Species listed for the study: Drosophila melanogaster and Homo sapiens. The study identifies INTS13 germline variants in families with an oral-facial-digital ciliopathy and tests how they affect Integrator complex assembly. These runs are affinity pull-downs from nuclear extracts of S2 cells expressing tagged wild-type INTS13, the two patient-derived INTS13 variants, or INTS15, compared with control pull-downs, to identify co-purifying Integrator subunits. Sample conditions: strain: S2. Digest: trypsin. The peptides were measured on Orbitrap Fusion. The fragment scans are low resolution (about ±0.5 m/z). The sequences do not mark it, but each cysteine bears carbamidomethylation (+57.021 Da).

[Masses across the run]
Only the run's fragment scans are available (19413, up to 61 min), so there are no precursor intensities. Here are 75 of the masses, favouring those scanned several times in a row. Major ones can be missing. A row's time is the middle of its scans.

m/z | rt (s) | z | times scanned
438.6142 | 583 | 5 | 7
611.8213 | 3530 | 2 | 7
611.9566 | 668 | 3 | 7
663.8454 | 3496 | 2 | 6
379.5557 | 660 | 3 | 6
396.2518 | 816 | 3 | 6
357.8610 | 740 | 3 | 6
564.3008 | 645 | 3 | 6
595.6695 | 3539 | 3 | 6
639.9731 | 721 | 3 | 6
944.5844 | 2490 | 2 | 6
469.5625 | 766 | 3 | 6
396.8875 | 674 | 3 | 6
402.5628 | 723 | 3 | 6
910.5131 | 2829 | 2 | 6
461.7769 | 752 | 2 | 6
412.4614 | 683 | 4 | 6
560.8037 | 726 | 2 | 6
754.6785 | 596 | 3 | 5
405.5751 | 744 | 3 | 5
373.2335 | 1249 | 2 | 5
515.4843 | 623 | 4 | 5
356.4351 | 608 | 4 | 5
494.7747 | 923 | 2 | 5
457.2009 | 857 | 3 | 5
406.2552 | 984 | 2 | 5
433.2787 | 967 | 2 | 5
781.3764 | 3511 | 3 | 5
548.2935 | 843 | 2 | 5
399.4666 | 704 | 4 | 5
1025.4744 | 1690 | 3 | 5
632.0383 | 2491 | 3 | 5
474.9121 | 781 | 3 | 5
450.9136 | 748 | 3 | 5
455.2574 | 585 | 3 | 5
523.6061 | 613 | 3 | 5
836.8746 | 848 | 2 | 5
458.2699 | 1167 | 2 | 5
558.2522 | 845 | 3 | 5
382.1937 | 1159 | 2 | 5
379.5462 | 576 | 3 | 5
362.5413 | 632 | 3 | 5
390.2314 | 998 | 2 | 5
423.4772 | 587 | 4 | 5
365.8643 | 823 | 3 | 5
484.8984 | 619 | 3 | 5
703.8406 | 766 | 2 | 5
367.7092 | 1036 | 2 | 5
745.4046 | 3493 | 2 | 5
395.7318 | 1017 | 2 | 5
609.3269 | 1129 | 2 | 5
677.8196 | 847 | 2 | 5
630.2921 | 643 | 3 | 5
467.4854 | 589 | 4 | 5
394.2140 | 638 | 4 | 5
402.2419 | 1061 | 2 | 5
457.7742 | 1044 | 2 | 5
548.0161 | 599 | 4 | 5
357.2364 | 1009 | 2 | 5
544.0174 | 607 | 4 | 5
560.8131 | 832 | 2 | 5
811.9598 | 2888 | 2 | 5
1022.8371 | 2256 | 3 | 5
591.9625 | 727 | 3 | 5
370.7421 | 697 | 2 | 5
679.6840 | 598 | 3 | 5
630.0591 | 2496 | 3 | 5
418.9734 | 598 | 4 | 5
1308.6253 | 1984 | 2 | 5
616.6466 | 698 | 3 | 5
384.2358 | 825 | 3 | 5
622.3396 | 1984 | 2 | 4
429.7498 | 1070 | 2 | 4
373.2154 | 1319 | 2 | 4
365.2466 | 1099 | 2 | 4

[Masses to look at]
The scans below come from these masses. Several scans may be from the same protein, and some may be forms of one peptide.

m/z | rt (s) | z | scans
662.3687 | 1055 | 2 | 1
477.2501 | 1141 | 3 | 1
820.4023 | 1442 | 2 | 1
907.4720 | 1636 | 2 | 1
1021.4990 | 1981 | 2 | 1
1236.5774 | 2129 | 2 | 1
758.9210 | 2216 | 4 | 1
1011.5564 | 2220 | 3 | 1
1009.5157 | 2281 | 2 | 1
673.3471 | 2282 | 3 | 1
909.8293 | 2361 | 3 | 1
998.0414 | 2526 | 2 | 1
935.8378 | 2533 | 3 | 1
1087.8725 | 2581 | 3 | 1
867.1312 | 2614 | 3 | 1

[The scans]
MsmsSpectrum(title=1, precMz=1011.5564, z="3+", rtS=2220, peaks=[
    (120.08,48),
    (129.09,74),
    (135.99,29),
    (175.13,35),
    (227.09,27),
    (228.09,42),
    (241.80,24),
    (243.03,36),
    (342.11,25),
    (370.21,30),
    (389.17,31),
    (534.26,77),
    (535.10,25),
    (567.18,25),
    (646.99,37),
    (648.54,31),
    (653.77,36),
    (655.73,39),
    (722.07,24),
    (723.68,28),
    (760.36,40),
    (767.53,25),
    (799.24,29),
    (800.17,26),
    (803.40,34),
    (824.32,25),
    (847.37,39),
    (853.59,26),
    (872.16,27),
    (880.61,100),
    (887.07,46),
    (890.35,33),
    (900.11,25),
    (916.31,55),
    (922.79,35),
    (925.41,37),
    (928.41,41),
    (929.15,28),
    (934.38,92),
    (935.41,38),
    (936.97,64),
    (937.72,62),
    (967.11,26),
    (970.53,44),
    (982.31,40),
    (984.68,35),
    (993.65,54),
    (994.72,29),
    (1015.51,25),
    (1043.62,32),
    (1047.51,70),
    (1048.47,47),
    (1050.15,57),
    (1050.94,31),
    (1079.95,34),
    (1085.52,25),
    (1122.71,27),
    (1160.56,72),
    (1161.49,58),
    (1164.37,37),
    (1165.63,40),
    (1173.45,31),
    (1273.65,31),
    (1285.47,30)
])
Proposed peptides:
1. VKDFCANLDKVNQVQIILSSILPYVR	good, 90%
Marked peaks: y1+ (175.13) | y4+ (534.26) | y6+ (760.36) | y7+ (847.37) | y8+ (934.38) | y9+ (1047.51) | y10+ (1160.56) | y11+ (1273.65) | y15++ (872.16) | b2+ (228.09) | b15++ (880.61) | b16++ (936.97) | b17++ (993.65) | b18++ (1050.15) | b10-H2O+ (1173.45) | immonium F (120.08) | immonium Y (135.99) | y4+ M+1 (535.10) | y8+ M+1 (935.41) | y9+ M+1 (1048.47) | y10+ M+1 (1161.49)

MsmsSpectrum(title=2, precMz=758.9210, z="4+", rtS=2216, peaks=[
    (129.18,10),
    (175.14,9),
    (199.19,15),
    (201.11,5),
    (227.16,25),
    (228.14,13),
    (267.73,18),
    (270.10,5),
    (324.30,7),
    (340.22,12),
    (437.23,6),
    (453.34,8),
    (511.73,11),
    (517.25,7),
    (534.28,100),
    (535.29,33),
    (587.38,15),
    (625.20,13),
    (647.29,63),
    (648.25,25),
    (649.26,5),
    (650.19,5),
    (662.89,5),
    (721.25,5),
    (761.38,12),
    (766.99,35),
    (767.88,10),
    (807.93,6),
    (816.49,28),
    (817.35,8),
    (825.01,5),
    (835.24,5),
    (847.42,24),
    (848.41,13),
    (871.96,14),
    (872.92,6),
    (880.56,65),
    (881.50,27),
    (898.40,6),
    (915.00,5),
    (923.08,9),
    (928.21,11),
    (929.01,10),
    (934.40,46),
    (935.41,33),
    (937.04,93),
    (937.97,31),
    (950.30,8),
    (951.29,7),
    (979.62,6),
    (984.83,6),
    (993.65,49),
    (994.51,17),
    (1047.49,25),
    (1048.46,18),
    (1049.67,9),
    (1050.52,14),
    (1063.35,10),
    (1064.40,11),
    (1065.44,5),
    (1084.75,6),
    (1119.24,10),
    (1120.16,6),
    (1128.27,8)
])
The same neutral mass as scan 1, at another charge and at about the same time. The peaks in common include that scan's b16++, b17++, b18++, y1+, y4+, y7+, y8+ and y9+.
Proposed peptides:
1. VKDFCANLDKVNQVQIILSSILPYVR	firm, 99%
Marked peaks: y1+ (175.14) | y3+ (437.23) | y4+ (534.28) | y4++ (267.73) | y5+ (647.29) | y5++ (324.30) | y7+ (847.42) | y8+ (934.40) | y9+ (1047.49) | b6+ (721.25) | b7+ (835.24) | b9+ (1063.35) | b13++ (766.99) | b13+++ (511.73) | b14++ (816.49) | b15++ (880.56) | b16++ (937.04) | b16+++ (625.20) | b17++ (993.65) | b18++ (1050.52) | y4-NH3+ (517.25) | b15+++ or b10-H2O++ (587.38) | y4+ M+1 (535.29) | y5+ M+1 (648.25) | y7+ M+1 (848.41) | y8+ M+1 (935.41) | y9+ M+1 (1048.46)

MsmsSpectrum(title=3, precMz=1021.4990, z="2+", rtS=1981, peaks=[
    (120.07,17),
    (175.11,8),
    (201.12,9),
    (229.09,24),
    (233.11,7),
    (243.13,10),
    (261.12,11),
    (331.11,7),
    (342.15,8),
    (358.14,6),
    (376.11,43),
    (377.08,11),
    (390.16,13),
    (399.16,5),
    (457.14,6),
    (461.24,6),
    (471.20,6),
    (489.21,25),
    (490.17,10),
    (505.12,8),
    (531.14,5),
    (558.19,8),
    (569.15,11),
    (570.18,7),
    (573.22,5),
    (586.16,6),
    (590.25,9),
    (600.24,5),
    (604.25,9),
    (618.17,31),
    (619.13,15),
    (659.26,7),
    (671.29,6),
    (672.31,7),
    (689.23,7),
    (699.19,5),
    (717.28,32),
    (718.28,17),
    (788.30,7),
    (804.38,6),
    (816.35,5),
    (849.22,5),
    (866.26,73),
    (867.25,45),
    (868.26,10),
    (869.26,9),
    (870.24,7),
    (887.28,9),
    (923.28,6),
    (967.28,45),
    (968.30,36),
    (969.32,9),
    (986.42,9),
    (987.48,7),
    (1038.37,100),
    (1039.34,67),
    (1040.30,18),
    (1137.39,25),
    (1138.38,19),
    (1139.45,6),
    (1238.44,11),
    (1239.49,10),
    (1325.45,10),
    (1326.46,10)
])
Proposed peptides:
1. DLFLEVSTVATPAECYAR	firm, 99%
Marked peaks: y1+ (175.11) | y4+ (569.15) | y7+ (866.26) | y8+ (967.28) | y9+ (1038.37) | y10+ (1137.39) | y11+ (1238.44) | y12+ (1325.45) | b2+ (229.09) | b3+ (376.11) | b4+ (489.21) | b5+ (618.17) | b6+ (717.28) | b7+ (804.38) | y7-NH3+ (849.22) | b3-H2O+ (358.14) | b4-H2O+ (471.20) | b5-H2O+ (600.24) | b6-H2O+ (699.19) | b8-H2O+ (887.28) | b9-H2O+ (986.42) | a2+ (201.12) | a4+ (461.24) | a5+ (590.25) | a6+ (689.23) | immonium F (120.07) | b3+ M+1 (377.08) | b4+ M+1 (490.17) | b5+ M+1 (619.13) | b6+ M+1 (718.28) | y7+ M+1 (867.25) | b9-H2O+ M+1 (987.48) | y9+ M+1 (1039.34) | y10+ M+1 (1138.38) | y11+ M+1 (1239.49) | y12+ M+1 (1326.46)

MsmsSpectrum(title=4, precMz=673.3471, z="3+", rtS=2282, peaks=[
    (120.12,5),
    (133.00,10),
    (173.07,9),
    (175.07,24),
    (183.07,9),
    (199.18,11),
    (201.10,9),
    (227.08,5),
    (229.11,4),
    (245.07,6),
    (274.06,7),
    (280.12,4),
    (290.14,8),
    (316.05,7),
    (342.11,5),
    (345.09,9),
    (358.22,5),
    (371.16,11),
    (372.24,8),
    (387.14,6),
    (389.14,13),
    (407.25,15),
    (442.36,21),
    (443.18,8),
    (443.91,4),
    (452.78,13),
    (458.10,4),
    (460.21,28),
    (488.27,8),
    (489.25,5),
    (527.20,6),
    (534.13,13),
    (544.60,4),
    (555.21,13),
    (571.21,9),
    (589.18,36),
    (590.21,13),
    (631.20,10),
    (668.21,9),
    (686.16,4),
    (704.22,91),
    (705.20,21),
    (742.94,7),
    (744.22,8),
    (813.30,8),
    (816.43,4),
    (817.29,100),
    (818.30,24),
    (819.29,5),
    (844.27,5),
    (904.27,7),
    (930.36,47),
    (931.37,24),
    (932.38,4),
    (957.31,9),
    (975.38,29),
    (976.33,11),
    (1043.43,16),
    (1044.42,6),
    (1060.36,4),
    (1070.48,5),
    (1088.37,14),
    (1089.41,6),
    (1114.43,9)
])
Proposed peptides:
1. LSADFPLCALLIDEAVDR	firm, 99%
Marked peaks: y1+ (175.07) | y2+ (290.14) | y3+ (389.14) | y4+ (460.21) | y5+ (589.18) | y6+ (704.22) | y7+ (817.29) | y8+ (930.36) | y9+ (1043.43) | y10+ (1114.43) | y13++ (742.94) | y14++ (816.43) | b2+ (201.10) | b4+ (387.14) | b5+ (534.13) | b6+ (631.20) | b7+ (744.22) | b8+ (904.27) | b8++ (452.78) | b9+ (975.38) | b9++ (488.27) | b10+ (1088.37) | b10++ (544.60) | y3-H2O+ (371.16) | y5-H2O+ (571.21) | y6-H2O+ (686.16) | b2-H2O+ (183.07) | b9-H2O+ (957.31) | b10-H2O+ (1070.48) | a2+ (173.07) | immonium F (120.12) | y5+ M+1 (590.21) | y6+ M+1 (705.20) | y7+ M+1 (818.30) | y8+ M+1 (931.37) | b9+ M+1 (976.33) | y9+ M+1 (1044.42) | b10+ M+1 (1089.41)

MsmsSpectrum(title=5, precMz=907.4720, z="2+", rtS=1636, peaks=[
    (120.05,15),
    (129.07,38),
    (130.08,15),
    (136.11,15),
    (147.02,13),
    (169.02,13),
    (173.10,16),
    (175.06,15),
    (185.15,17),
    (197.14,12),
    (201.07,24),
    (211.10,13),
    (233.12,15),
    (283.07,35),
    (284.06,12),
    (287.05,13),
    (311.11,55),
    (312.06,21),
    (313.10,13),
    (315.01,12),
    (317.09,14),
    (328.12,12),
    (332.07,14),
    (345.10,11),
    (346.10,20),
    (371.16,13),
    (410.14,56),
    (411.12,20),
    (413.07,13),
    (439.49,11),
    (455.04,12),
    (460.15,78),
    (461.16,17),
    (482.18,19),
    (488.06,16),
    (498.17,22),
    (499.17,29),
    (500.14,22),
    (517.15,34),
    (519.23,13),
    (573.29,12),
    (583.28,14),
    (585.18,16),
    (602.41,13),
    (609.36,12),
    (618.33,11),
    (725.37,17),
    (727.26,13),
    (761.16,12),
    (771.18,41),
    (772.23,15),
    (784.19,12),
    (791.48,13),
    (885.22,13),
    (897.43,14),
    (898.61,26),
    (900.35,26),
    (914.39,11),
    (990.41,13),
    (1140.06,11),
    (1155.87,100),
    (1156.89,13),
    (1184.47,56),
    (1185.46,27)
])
Proposed peptides:
1. SLMNAIGQVEPTLPSEK	firm, 99%
Marked peaks: y1+ (147.02) | y4+ (460.15) | y5+ (573.29) | y7+ (771.18) | y8+ (900.35) | y11+ (1184.47) | b2+ (201.07) | b3+ (332.07) | b5+ (517.15) | b9+ (914.39) | y1-H2O+ (129.07) | y3-H2O+ (345.10) | y3-NH3+ (346.10) | b5-H2O+ (499.17) | b9-NH3+ (897.43) | a2+ (173.10) | precursor-H2O++ (898.61) | y4+ M+1 (461.16) | y7+ M+1 (772.23) | y11+ M+1 (1185.46)

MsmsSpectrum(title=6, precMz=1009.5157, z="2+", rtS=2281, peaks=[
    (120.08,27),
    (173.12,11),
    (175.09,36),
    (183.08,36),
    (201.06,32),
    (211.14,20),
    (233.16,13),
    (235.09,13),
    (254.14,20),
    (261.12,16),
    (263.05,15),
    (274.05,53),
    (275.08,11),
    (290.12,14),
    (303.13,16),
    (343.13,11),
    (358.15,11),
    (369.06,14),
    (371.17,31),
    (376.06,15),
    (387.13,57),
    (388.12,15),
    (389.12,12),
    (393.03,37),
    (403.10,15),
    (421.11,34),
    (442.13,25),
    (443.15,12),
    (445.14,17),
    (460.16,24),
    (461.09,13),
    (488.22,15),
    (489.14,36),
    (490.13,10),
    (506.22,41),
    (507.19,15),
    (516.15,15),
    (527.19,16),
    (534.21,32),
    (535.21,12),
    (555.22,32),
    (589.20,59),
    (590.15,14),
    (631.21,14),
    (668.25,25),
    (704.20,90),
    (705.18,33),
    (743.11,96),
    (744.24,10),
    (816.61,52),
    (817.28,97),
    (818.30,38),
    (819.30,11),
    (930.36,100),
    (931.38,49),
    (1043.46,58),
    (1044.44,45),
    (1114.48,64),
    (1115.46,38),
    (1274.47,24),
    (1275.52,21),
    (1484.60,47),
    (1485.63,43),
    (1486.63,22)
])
Same neutral mass as scan 4, at another charge and at about the same time. Recurring here: that scan's y5+, y6+, y7+, y8+, y9+, y10+, y13++ and y14++.
Proposed peptides:
1. LSADFPLCALLIDEAVDR	firm, 99%
Marked peaks: y1+ (175.09) | y2+ (290.12) | y3+ (389.12) | y4+ (460.16) | y5+ (589.20) | y6+ (704.20) | y7+ (817.28) | y8+ (930.36) | y9+ (1043.46) | y10+ (1114.48) | y11+ (1274.47) | y13+ (1484.60) | y13++ (743.11) | y14++ (816.61) | b2+ (201.06) | b4+ (387.13) | b5+ (534.21) | b6+ (631.21) | b7+ (744.24) | y4-H2O+ (442.13) | b2-H2O+ (183.08) | b3-H2O+ (254.14) | b4-H2O+ (369.06) | b5-H2O+ (516.15) | a2+ (173.12) | immonium F (120.08) | b4+ M+1 (388.12) | b5+ M+1 (535.21) | y5+ M+1 (590.15) | y6+ M+1 (705.18) | y7+ M+1 (818.30) | y8+ M+1 (931.38) | y9+ M+1 (1044.44) | y10+ M+1 (1115.46) | y11+ M+1 (1275.52) | y13+ M+1 (1485.63)

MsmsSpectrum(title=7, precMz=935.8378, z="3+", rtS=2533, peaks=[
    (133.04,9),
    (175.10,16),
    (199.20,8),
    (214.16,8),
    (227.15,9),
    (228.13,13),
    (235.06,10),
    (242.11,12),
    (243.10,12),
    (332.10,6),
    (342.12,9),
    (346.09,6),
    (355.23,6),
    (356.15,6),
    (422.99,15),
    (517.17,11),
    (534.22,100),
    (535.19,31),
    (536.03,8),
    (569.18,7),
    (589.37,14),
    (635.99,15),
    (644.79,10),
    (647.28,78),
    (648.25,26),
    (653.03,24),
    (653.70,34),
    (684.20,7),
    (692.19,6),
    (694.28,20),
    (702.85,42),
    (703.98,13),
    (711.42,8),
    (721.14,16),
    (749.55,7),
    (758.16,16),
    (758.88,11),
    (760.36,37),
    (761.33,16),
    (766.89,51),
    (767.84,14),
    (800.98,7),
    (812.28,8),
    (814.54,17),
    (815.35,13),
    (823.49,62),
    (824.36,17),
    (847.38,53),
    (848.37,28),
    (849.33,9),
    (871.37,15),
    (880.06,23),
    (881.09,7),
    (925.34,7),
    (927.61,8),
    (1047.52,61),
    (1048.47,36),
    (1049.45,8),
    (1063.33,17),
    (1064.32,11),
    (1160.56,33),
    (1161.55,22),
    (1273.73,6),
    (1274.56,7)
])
Against scan 1, this peptide measures about 227.16 Da lighter. Shared peaks include scan 1's y1+, y4+, y6+, y7+, y9+, y10+ and y11+. Moved by the same mass, divided by the ion's charge: that scan's b15++ to 766.89 (b13++ here), b16++ to 823.49 (b14++ here), b17++ to 880.06 (b15++ here).
Proposed peptides:
1. DFCANLDKVNQVQIILSSILPYVR	firm, 99%
Marked peaks: y1+ (175.10) | y4+ (534.22) | y5+ (647.28) | y6+ (760.36) | y7+ (847.38) | y9+ (1047.52) | y10+ (1160.56) | y11+ (1273.73) | b3+ (422.99) | b6+ (721.14) | b9+ (1063.33) | b10++ (589.37) | b11++ (653.70) | b12++ (702.85) | b13++ (766.89) | b14++ (823.49) | b15++ (880.06) | y4-NH3+ (517.17) | b14-H2O++ (814.54) | b16-H2O++ (927.61) | a2+ (235.06) | b12-NH3++ or b12-H2O++ (694.28) | y4+ M+1 (535.19) | y5+ M+1 (648.25) | y6+ M+1 (761.33) | y7+ M+1 (848.37) | y9+ M+1 (1048.47) | b9+ M+1 (1064.32) | y10+ M+1 (1161.55)

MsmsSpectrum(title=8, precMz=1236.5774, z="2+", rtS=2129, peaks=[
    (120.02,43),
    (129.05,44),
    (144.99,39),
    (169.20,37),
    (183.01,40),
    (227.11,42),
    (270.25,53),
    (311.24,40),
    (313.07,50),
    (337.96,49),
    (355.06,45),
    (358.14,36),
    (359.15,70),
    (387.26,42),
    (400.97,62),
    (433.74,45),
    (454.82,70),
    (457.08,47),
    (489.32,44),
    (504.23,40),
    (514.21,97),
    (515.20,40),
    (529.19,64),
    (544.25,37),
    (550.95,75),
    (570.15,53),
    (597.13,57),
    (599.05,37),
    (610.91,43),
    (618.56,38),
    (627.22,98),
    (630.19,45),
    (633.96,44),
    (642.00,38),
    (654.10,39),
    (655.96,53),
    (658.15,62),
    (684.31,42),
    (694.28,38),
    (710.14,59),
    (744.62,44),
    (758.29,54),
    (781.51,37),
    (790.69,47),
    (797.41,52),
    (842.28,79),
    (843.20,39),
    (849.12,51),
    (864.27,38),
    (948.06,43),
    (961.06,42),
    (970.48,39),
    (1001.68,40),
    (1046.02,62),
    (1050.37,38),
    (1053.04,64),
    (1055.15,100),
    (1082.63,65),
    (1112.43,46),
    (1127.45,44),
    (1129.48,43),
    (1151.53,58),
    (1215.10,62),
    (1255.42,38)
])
Proposed peptides:
1. ATDLLLMGEEASESDDYWSIVK	good, 90%
Marked peaks: y3+ (359.15) | y9+ (1112.43) | b4+ (400.97) | b5+ (514.21) | b6+ (627.22) | b7+ (758.29) | y1-H2O+ (129.05) | a2+ (144.99) | b5+ M+1 (515.20)

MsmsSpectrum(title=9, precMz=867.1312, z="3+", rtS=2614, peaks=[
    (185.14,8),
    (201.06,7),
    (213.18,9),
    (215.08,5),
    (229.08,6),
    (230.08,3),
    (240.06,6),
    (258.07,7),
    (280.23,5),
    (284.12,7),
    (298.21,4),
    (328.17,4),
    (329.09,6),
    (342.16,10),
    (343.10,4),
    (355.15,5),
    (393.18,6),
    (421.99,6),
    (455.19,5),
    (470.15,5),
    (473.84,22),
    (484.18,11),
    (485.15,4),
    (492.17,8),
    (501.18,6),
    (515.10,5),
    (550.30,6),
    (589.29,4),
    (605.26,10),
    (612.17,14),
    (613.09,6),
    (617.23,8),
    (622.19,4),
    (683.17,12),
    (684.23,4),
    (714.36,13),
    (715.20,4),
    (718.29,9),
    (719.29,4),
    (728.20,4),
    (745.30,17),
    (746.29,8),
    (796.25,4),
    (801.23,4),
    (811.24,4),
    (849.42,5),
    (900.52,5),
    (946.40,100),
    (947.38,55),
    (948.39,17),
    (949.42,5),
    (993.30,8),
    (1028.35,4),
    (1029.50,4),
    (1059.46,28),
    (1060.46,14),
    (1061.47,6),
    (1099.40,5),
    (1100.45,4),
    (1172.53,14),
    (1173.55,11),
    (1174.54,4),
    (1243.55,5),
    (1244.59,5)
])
Proposed peptides:
1. LVEQFGAPWAEQAIIPMILVMSR	firm, 99%
Marked peaks: y3+ (393.18) | y4+ (492.17) | y5+ (605.26) | y6+ (718.29) | y7+ (849.42) | y8+ (946.40) | y8++ (473.84) | y9+ (1059.46) | y10+ (1172.53) | y11++ (622.19) | b2+ (213.18) | b3+ (342.16) | b4+ (470.15) | b5+ (617.23) | b7+ (745.30) | b9+ (1028.35) | b10+ (1099.40) | b13++ (714.36) | a2+ (185.14) | a5+ (589.29) | y6+ M+1 (719.29) | b7+ M+1 (746.29) | y8+ M+1 (947.38) | y9+ M+1 (1060.46) | y10+ M+1 (1173.55)

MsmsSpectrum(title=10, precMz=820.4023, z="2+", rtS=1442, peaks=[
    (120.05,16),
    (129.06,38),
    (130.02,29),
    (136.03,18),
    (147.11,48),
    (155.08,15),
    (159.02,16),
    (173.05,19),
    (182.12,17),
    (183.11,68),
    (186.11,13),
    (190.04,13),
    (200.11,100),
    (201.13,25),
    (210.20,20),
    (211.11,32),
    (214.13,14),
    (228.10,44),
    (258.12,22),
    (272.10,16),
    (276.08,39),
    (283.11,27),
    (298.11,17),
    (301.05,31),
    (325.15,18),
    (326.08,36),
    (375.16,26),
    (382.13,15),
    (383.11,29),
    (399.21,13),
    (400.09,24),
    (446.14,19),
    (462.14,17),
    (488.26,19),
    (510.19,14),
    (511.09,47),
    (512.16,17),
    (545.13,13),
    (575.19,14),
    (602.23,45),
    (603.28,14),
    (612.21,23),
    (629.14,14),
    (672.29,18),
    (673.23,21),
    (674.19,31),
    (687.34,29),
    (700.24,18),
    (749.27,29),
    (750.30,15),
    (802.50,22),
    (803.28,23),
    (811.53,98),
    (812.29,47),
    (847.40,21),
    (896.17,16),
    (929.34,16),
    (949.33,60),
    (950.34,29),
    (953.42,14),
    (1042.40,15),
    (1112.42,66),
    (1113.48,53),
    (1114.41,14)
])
Proposed peptides:
1. QVDGQYEAFNLVEK	firm, 99%
Marked peaks: y1+ (147.11) | y2+ (276.08) | y3+ (375.16) | y4+ (488.26) | y5+ (602.23) | y6+ (749.27) | y8+ (949.33) | y9+ (1112.42) | b2+ (228.10) | b4+ (400.09) | y1-H2O+ (129.06) | y2-H2O+ (258.12) | b2-NH3+ (211.11) | b3-H2O+ (325.15) | b3-NH3+ (326.08) | b4-H2O+ (382.13) | b4-NH3+ (383.11) | b5-H2O+ (510.19) | b5-NH3+ (511.09) | b6-H2O+ (673.23) | b6-NH3+ (674.19) | a2+ (200.11) | b7-NH3+ or y7-NH3+ (803.28) | precursor-H2O++ (811.53) | immonium F (120.05) | immonium Y (136.03) | b5-NH3+ M+1 (512.16) | y5+ M+1 (603.28) | y6+ M+1 (750.30) | y8+ M+1 (950.34) | y9+ M+1 (1113.48)

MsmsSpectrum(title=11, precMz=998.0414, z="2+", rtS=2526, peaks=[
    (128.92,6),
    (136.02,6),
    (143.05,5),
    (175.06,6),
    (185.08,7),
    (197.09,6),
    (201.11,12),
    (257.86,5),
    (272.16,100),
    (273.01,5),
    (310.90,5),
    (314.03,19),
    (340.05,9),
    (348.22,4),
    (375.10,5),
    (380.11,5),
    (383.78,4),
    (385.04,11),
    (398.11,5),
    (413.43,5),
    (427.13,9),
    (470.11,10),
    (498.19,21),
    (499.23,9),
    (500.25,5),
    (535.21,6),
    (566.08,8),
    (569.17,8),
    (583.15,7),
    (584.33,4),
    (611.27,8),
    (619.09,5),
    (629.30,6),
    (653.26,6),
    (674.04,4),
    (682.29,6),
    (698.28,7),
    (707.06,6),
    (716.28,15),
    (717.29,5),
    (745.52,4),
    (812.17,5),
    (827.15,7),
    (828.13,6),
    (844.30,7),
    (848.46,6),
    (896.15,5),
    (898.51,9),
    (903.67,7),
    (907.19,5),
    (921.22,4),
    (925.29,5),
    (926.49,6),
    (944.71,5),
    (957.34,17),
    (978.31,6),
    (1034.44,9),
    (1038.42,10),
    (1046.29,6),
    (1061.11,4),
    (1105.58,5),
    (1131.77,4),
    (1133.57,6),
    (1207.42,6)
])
Proposed peptides:
1. AELLALAENLIQSELDPR	firm, 99%
Marked peaks: y1+ (175.06) | y2+ (272.16) | y5+ (629.30) | y6+ (716.28) | y7+ (844.30) | y8+ (957.34) | b2+ (201.11) | b3+ (314.03) | b4+ (427.13) | b5+ (498.19) | b6+ (611.27) | b7+ (682.29) | b9+ (925.29) | b10+ (1038.42) | y6-H2O+ (698.28) | b11-H2O+ (1133.57) | a5+ (470.11) | b5+ M+1 (499.23) | y6+ M+1 (717.29)

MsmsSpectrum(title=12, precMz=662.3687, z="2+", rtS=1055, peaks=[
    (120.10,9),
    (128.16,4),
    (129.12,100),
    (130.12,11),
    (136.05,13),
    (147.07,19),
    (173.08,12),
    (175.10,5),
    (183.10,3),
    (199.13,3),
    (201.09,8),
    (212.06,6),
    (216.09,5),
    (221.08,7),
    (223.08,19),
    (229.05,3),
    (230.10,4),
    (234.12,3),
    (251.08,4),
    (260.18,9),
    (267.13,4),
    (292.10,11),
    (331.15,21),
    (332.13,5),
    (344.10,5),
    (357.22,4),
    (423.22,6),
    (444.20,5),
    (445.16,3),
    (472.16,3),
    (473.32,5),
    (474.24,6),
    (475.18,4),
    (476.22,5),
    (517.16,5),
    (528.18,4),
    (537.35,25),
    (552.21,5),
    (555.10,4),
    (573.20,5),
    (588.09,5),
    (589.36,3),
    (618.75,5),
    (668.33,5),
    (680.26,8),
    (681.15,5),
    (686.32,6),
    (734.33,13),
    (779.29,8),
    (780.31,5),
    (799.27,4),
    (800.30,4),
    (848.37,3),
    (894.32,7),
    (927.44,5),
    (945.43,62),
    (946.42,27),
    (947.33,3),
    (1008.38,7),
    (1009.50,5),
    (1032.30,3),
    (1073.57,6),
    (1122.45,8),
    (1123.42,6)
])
Proposed peptides:
1. SYKPNPYTILK	firm, 99%
Marked peaks: y1+ (147.07) | y2+ (260.18) | y4+ (474.24) | y6+ (734.33) | y7+ (848.37) | y8+ (945.43) | y8++ (473.32) | y9+ (1073.57) | y9++ (537.35) | y10++ (618.75) | b2+ (251.08) | b4+ (476.22) | y1-H2O+ (129.12) | y8-H2O+ (927.44) | b5-NH3+ (573.20) | a2+ (223.08) | immonium Y (136.05) | y8+ M+1 (946.42)

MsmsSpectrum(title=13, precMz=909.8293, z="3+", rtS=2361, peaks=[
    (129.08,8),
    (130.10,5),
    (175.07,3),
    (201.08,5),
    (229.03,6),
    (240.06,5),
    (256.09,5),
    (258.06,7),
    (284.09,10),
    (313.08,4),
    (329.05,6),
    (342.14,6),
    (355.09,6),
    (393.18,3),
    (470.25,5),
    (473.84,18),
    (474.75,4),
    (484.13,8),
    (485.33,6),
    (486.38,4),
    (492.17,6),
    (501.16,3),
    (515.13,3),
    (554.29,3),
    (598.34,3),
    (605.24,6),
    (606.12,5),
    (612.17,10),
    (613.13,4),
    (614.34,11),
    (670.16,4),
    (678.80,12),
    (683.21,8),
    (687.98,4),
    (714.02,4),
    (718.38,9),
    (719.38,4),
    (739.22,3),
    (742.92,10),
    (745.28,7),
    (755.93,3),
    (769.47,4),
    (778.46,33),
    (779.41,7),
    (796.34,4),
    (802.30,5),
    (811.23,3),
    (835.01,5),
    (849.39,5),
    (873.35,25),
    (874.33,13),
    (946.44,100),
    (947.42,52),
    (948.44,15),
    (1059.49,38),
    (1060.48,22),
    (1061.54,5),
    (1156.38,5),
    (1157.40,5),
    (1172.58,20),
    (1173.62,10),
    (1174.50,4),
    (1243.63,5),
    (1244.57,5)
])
Against scan 9, the neutral mass is about 128.09 Da heavier. Shared peaks include scan 9's y4+, y5+, y6+, y7+, y8+, y8++, y9+ and y10+. Moved by the same mass: scan 9's b3+ to 470.25 (b4+ here), b4+ to 598.34 (b5+ here), b5+ to 745.28 (b6+ here), b7+ to 873.35 (b8+ here), b9+ to 1156.38 (b10+ here).
Proposed peptides:
1. KLVEQFGAPWAEQAIIPMILVMSR	firm, 99%
Marked peaks: y1+ (175.07) | y3+ (393.18) | y4+ (492.17) | y5+ (605.24) | y6+ (718.38) | y7+ (849.39) | y8+ (946.44) | y8++ (473.84) | y9+ (1059.49) | y10+ (1172.58) | b4+ (470.25) | b5+ (598.34) | b6+ (745.28) | b7+ (802.30) | b8+ (873.35) | b10+ (1156.38) | b11++ (614.34) | b12++ (678.80) | b13++ (742.92) | b14++ (778.46) | b15++ (835.01) | a3+ (313.08) | y6+ M+1 (719.38) | b8+ M+1 (874.33) | y8+ M+1 (947.42) | y9+ M+1 (1060.48) | b10+ M+1 (1157.40) | y10+ M+1 (1173.62)

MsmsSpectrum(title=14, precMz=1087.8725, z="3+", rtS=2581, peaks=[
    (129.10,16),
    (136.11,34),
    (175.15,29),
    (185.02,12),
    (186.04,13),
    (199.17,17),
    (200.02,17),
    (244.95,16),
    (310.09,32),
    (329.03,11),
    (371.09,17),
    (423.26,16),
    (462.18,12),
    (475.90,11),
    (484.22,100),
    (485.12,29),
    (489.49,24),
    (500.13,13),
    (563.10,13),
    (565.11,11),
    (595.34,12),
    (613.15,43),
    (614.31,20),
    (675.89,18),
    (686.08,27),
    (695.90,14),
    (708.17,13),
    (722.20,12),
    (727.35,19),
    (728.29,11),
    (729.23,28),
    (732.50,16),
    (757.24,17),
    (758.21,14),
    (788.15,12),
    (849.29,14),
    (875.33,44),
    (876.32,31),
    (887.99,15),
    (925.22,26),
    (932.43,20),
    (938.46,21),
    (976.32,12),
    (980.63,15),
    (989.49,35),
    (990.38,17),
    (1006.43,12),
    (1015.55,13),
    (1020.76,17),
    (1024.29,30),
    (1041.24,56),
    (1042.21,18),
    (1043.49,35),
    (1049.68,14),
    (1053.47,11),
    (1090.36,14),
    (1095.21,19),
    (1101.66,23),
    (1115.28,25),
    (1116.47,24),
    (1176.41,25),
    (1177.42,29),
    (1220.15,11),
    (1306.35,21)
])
Proposed peptides:
1. DEPTENAGQVPVLIYMAQESTLFDEPVLR	good, 90%
Marked peaks: y1+ (175.15) | y4+ (484.22) | y5+ (613.15) | y7+ (875.33) | y10+ (1176.41) | b2+ (244.95) | b6+ (686.08) | b7+ (757.24) | b10+ (1041.24) | b14++ (732.50) | b19++ (1043.49) | b9-NH3+ (925.22) | b10-NH3+ (1024.29) | immonium Y (136.11) | y4+ M+1 (485.12) | y5+ M+1 (614.31) | y7+ M+1 (876.32) | b10+ M+1 (1042.21)

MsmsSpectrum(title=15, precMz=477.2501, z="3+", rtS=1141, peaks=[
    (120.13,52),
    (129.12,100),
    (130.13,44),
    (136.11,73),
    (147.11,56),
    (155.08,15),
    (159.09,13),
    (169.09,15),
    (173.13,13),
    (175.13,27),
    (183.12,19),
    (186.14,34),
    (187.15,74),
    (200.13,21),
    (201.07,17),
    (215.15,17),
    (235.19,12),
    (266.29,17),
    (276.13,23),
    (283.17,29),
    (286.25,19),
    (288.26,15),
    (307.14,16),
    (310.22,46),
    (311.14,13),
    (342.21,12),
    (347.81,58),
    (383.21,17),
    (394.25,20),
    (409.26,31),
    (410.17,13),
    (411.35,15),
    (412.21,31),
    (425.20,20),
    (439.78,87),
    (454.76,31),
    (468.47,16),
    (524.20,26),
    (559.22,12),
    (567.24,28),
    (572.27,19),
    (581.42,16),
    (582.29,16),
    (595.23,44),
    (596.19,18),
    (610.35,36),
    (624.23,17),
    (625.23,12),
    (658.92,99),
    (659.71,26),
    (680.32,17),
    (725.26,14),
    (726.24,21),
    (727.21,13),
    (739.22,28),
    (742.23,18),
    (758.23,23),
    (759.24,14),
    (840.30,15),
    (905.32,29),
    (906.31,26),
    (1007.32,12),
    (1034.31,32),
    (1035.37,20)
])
Proposed peptides:
1. IPGKEFYADVYK	firm, 99%
Marked peaks: y1+ (147.11) | y2+ (310.22) | y3+ (409.26) | y4+ (524.20) | y5+ (595.23) | y6+ (758.23) | y7+ (905.32) | y8+ (1034.31) | y10++ (610.35) | y11++ (658.92) | y11+++ (439.78) | y1-H2O+ (129.12) | a2+ (183.12) | immonium F (120.13) | immonium Y (136.11) | y5+ M+1 (596.19) | y6+ M+1 (759.24) | y8+ M+1 (1035.37)

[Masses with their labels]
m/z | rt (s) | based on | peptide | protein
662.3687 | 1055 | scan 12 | SYKPNPYTILK | qkr58E-3
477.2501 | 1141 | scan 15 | IPGKEFYADVYK | qkr58E-3
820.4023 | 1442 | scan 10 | QVDGQYEAFNLVEK | Tfb4
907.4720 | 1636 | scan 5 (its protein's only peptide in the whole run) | SLMNAIGQVEPTLPSEK | GM13434p (Q8T9I3) (rests on one peptide)
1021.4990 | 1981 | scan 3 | DLFLEVSTVATPAECYAR | qkr58E-3
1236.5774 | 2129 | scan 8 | ATDLLLMGEEASESDDYWSIVK | Nup75
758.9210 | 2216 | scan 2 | VKDFCANLDKVNQVQIILSSILPYVR | Pp2A-29B
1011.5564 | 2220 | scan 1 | VKDFCANLDKVNQVQIILSSILPYVR | Pp2A-29B
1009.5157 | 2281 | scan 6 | LSADFPLCALLIDEAVDR | qkr58E-3
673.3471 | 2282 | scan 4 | LSADFPLCALLIDEAVDR | qkr58E-3
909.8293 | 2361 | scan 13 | KLVEQFGAPWAEQAIIPMILVMSR | Pp2A-29B
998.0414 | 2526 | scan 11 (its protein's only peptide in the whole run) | AELLALAENLIQSELDPR | Cap-G (rests on one peptide)
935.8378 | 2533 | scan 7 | DFCANLDKVNQVQIILSSILPYVR | Pp2A-29B
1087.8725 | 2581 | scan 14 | DEPTENAGQVPVLIYMAQESTLFDEPVLR | Nup75
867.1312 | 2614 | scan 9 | LVEQFGAPWAEQAIIPMILVMSR | Pp2A-29B

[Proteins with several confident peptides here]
- Scans 1, 2, 7, 9 and 13: 4 peptides of Serine/threonine-protein phosphatase PP2A 65 kDa regulatory subunit (Pp2A-29B, P36179). These scans cover residues 308-333 and 470-493 of its 591 residues.
- Scans 3, 4, 6, 12 and 15: 4 peptides of LD46502p (qkr58E-3, Q95TJ8). These scans cover residues 42-59, 66-77, 153-170 and 307-317 of its 320 residues.
- Scans 8 and 14: 2 peptides of Nuclear pore complex protein Nup75 (Nup75, A1YK02). These scans cover residues 47-75 and 184-205 of its 668 residues.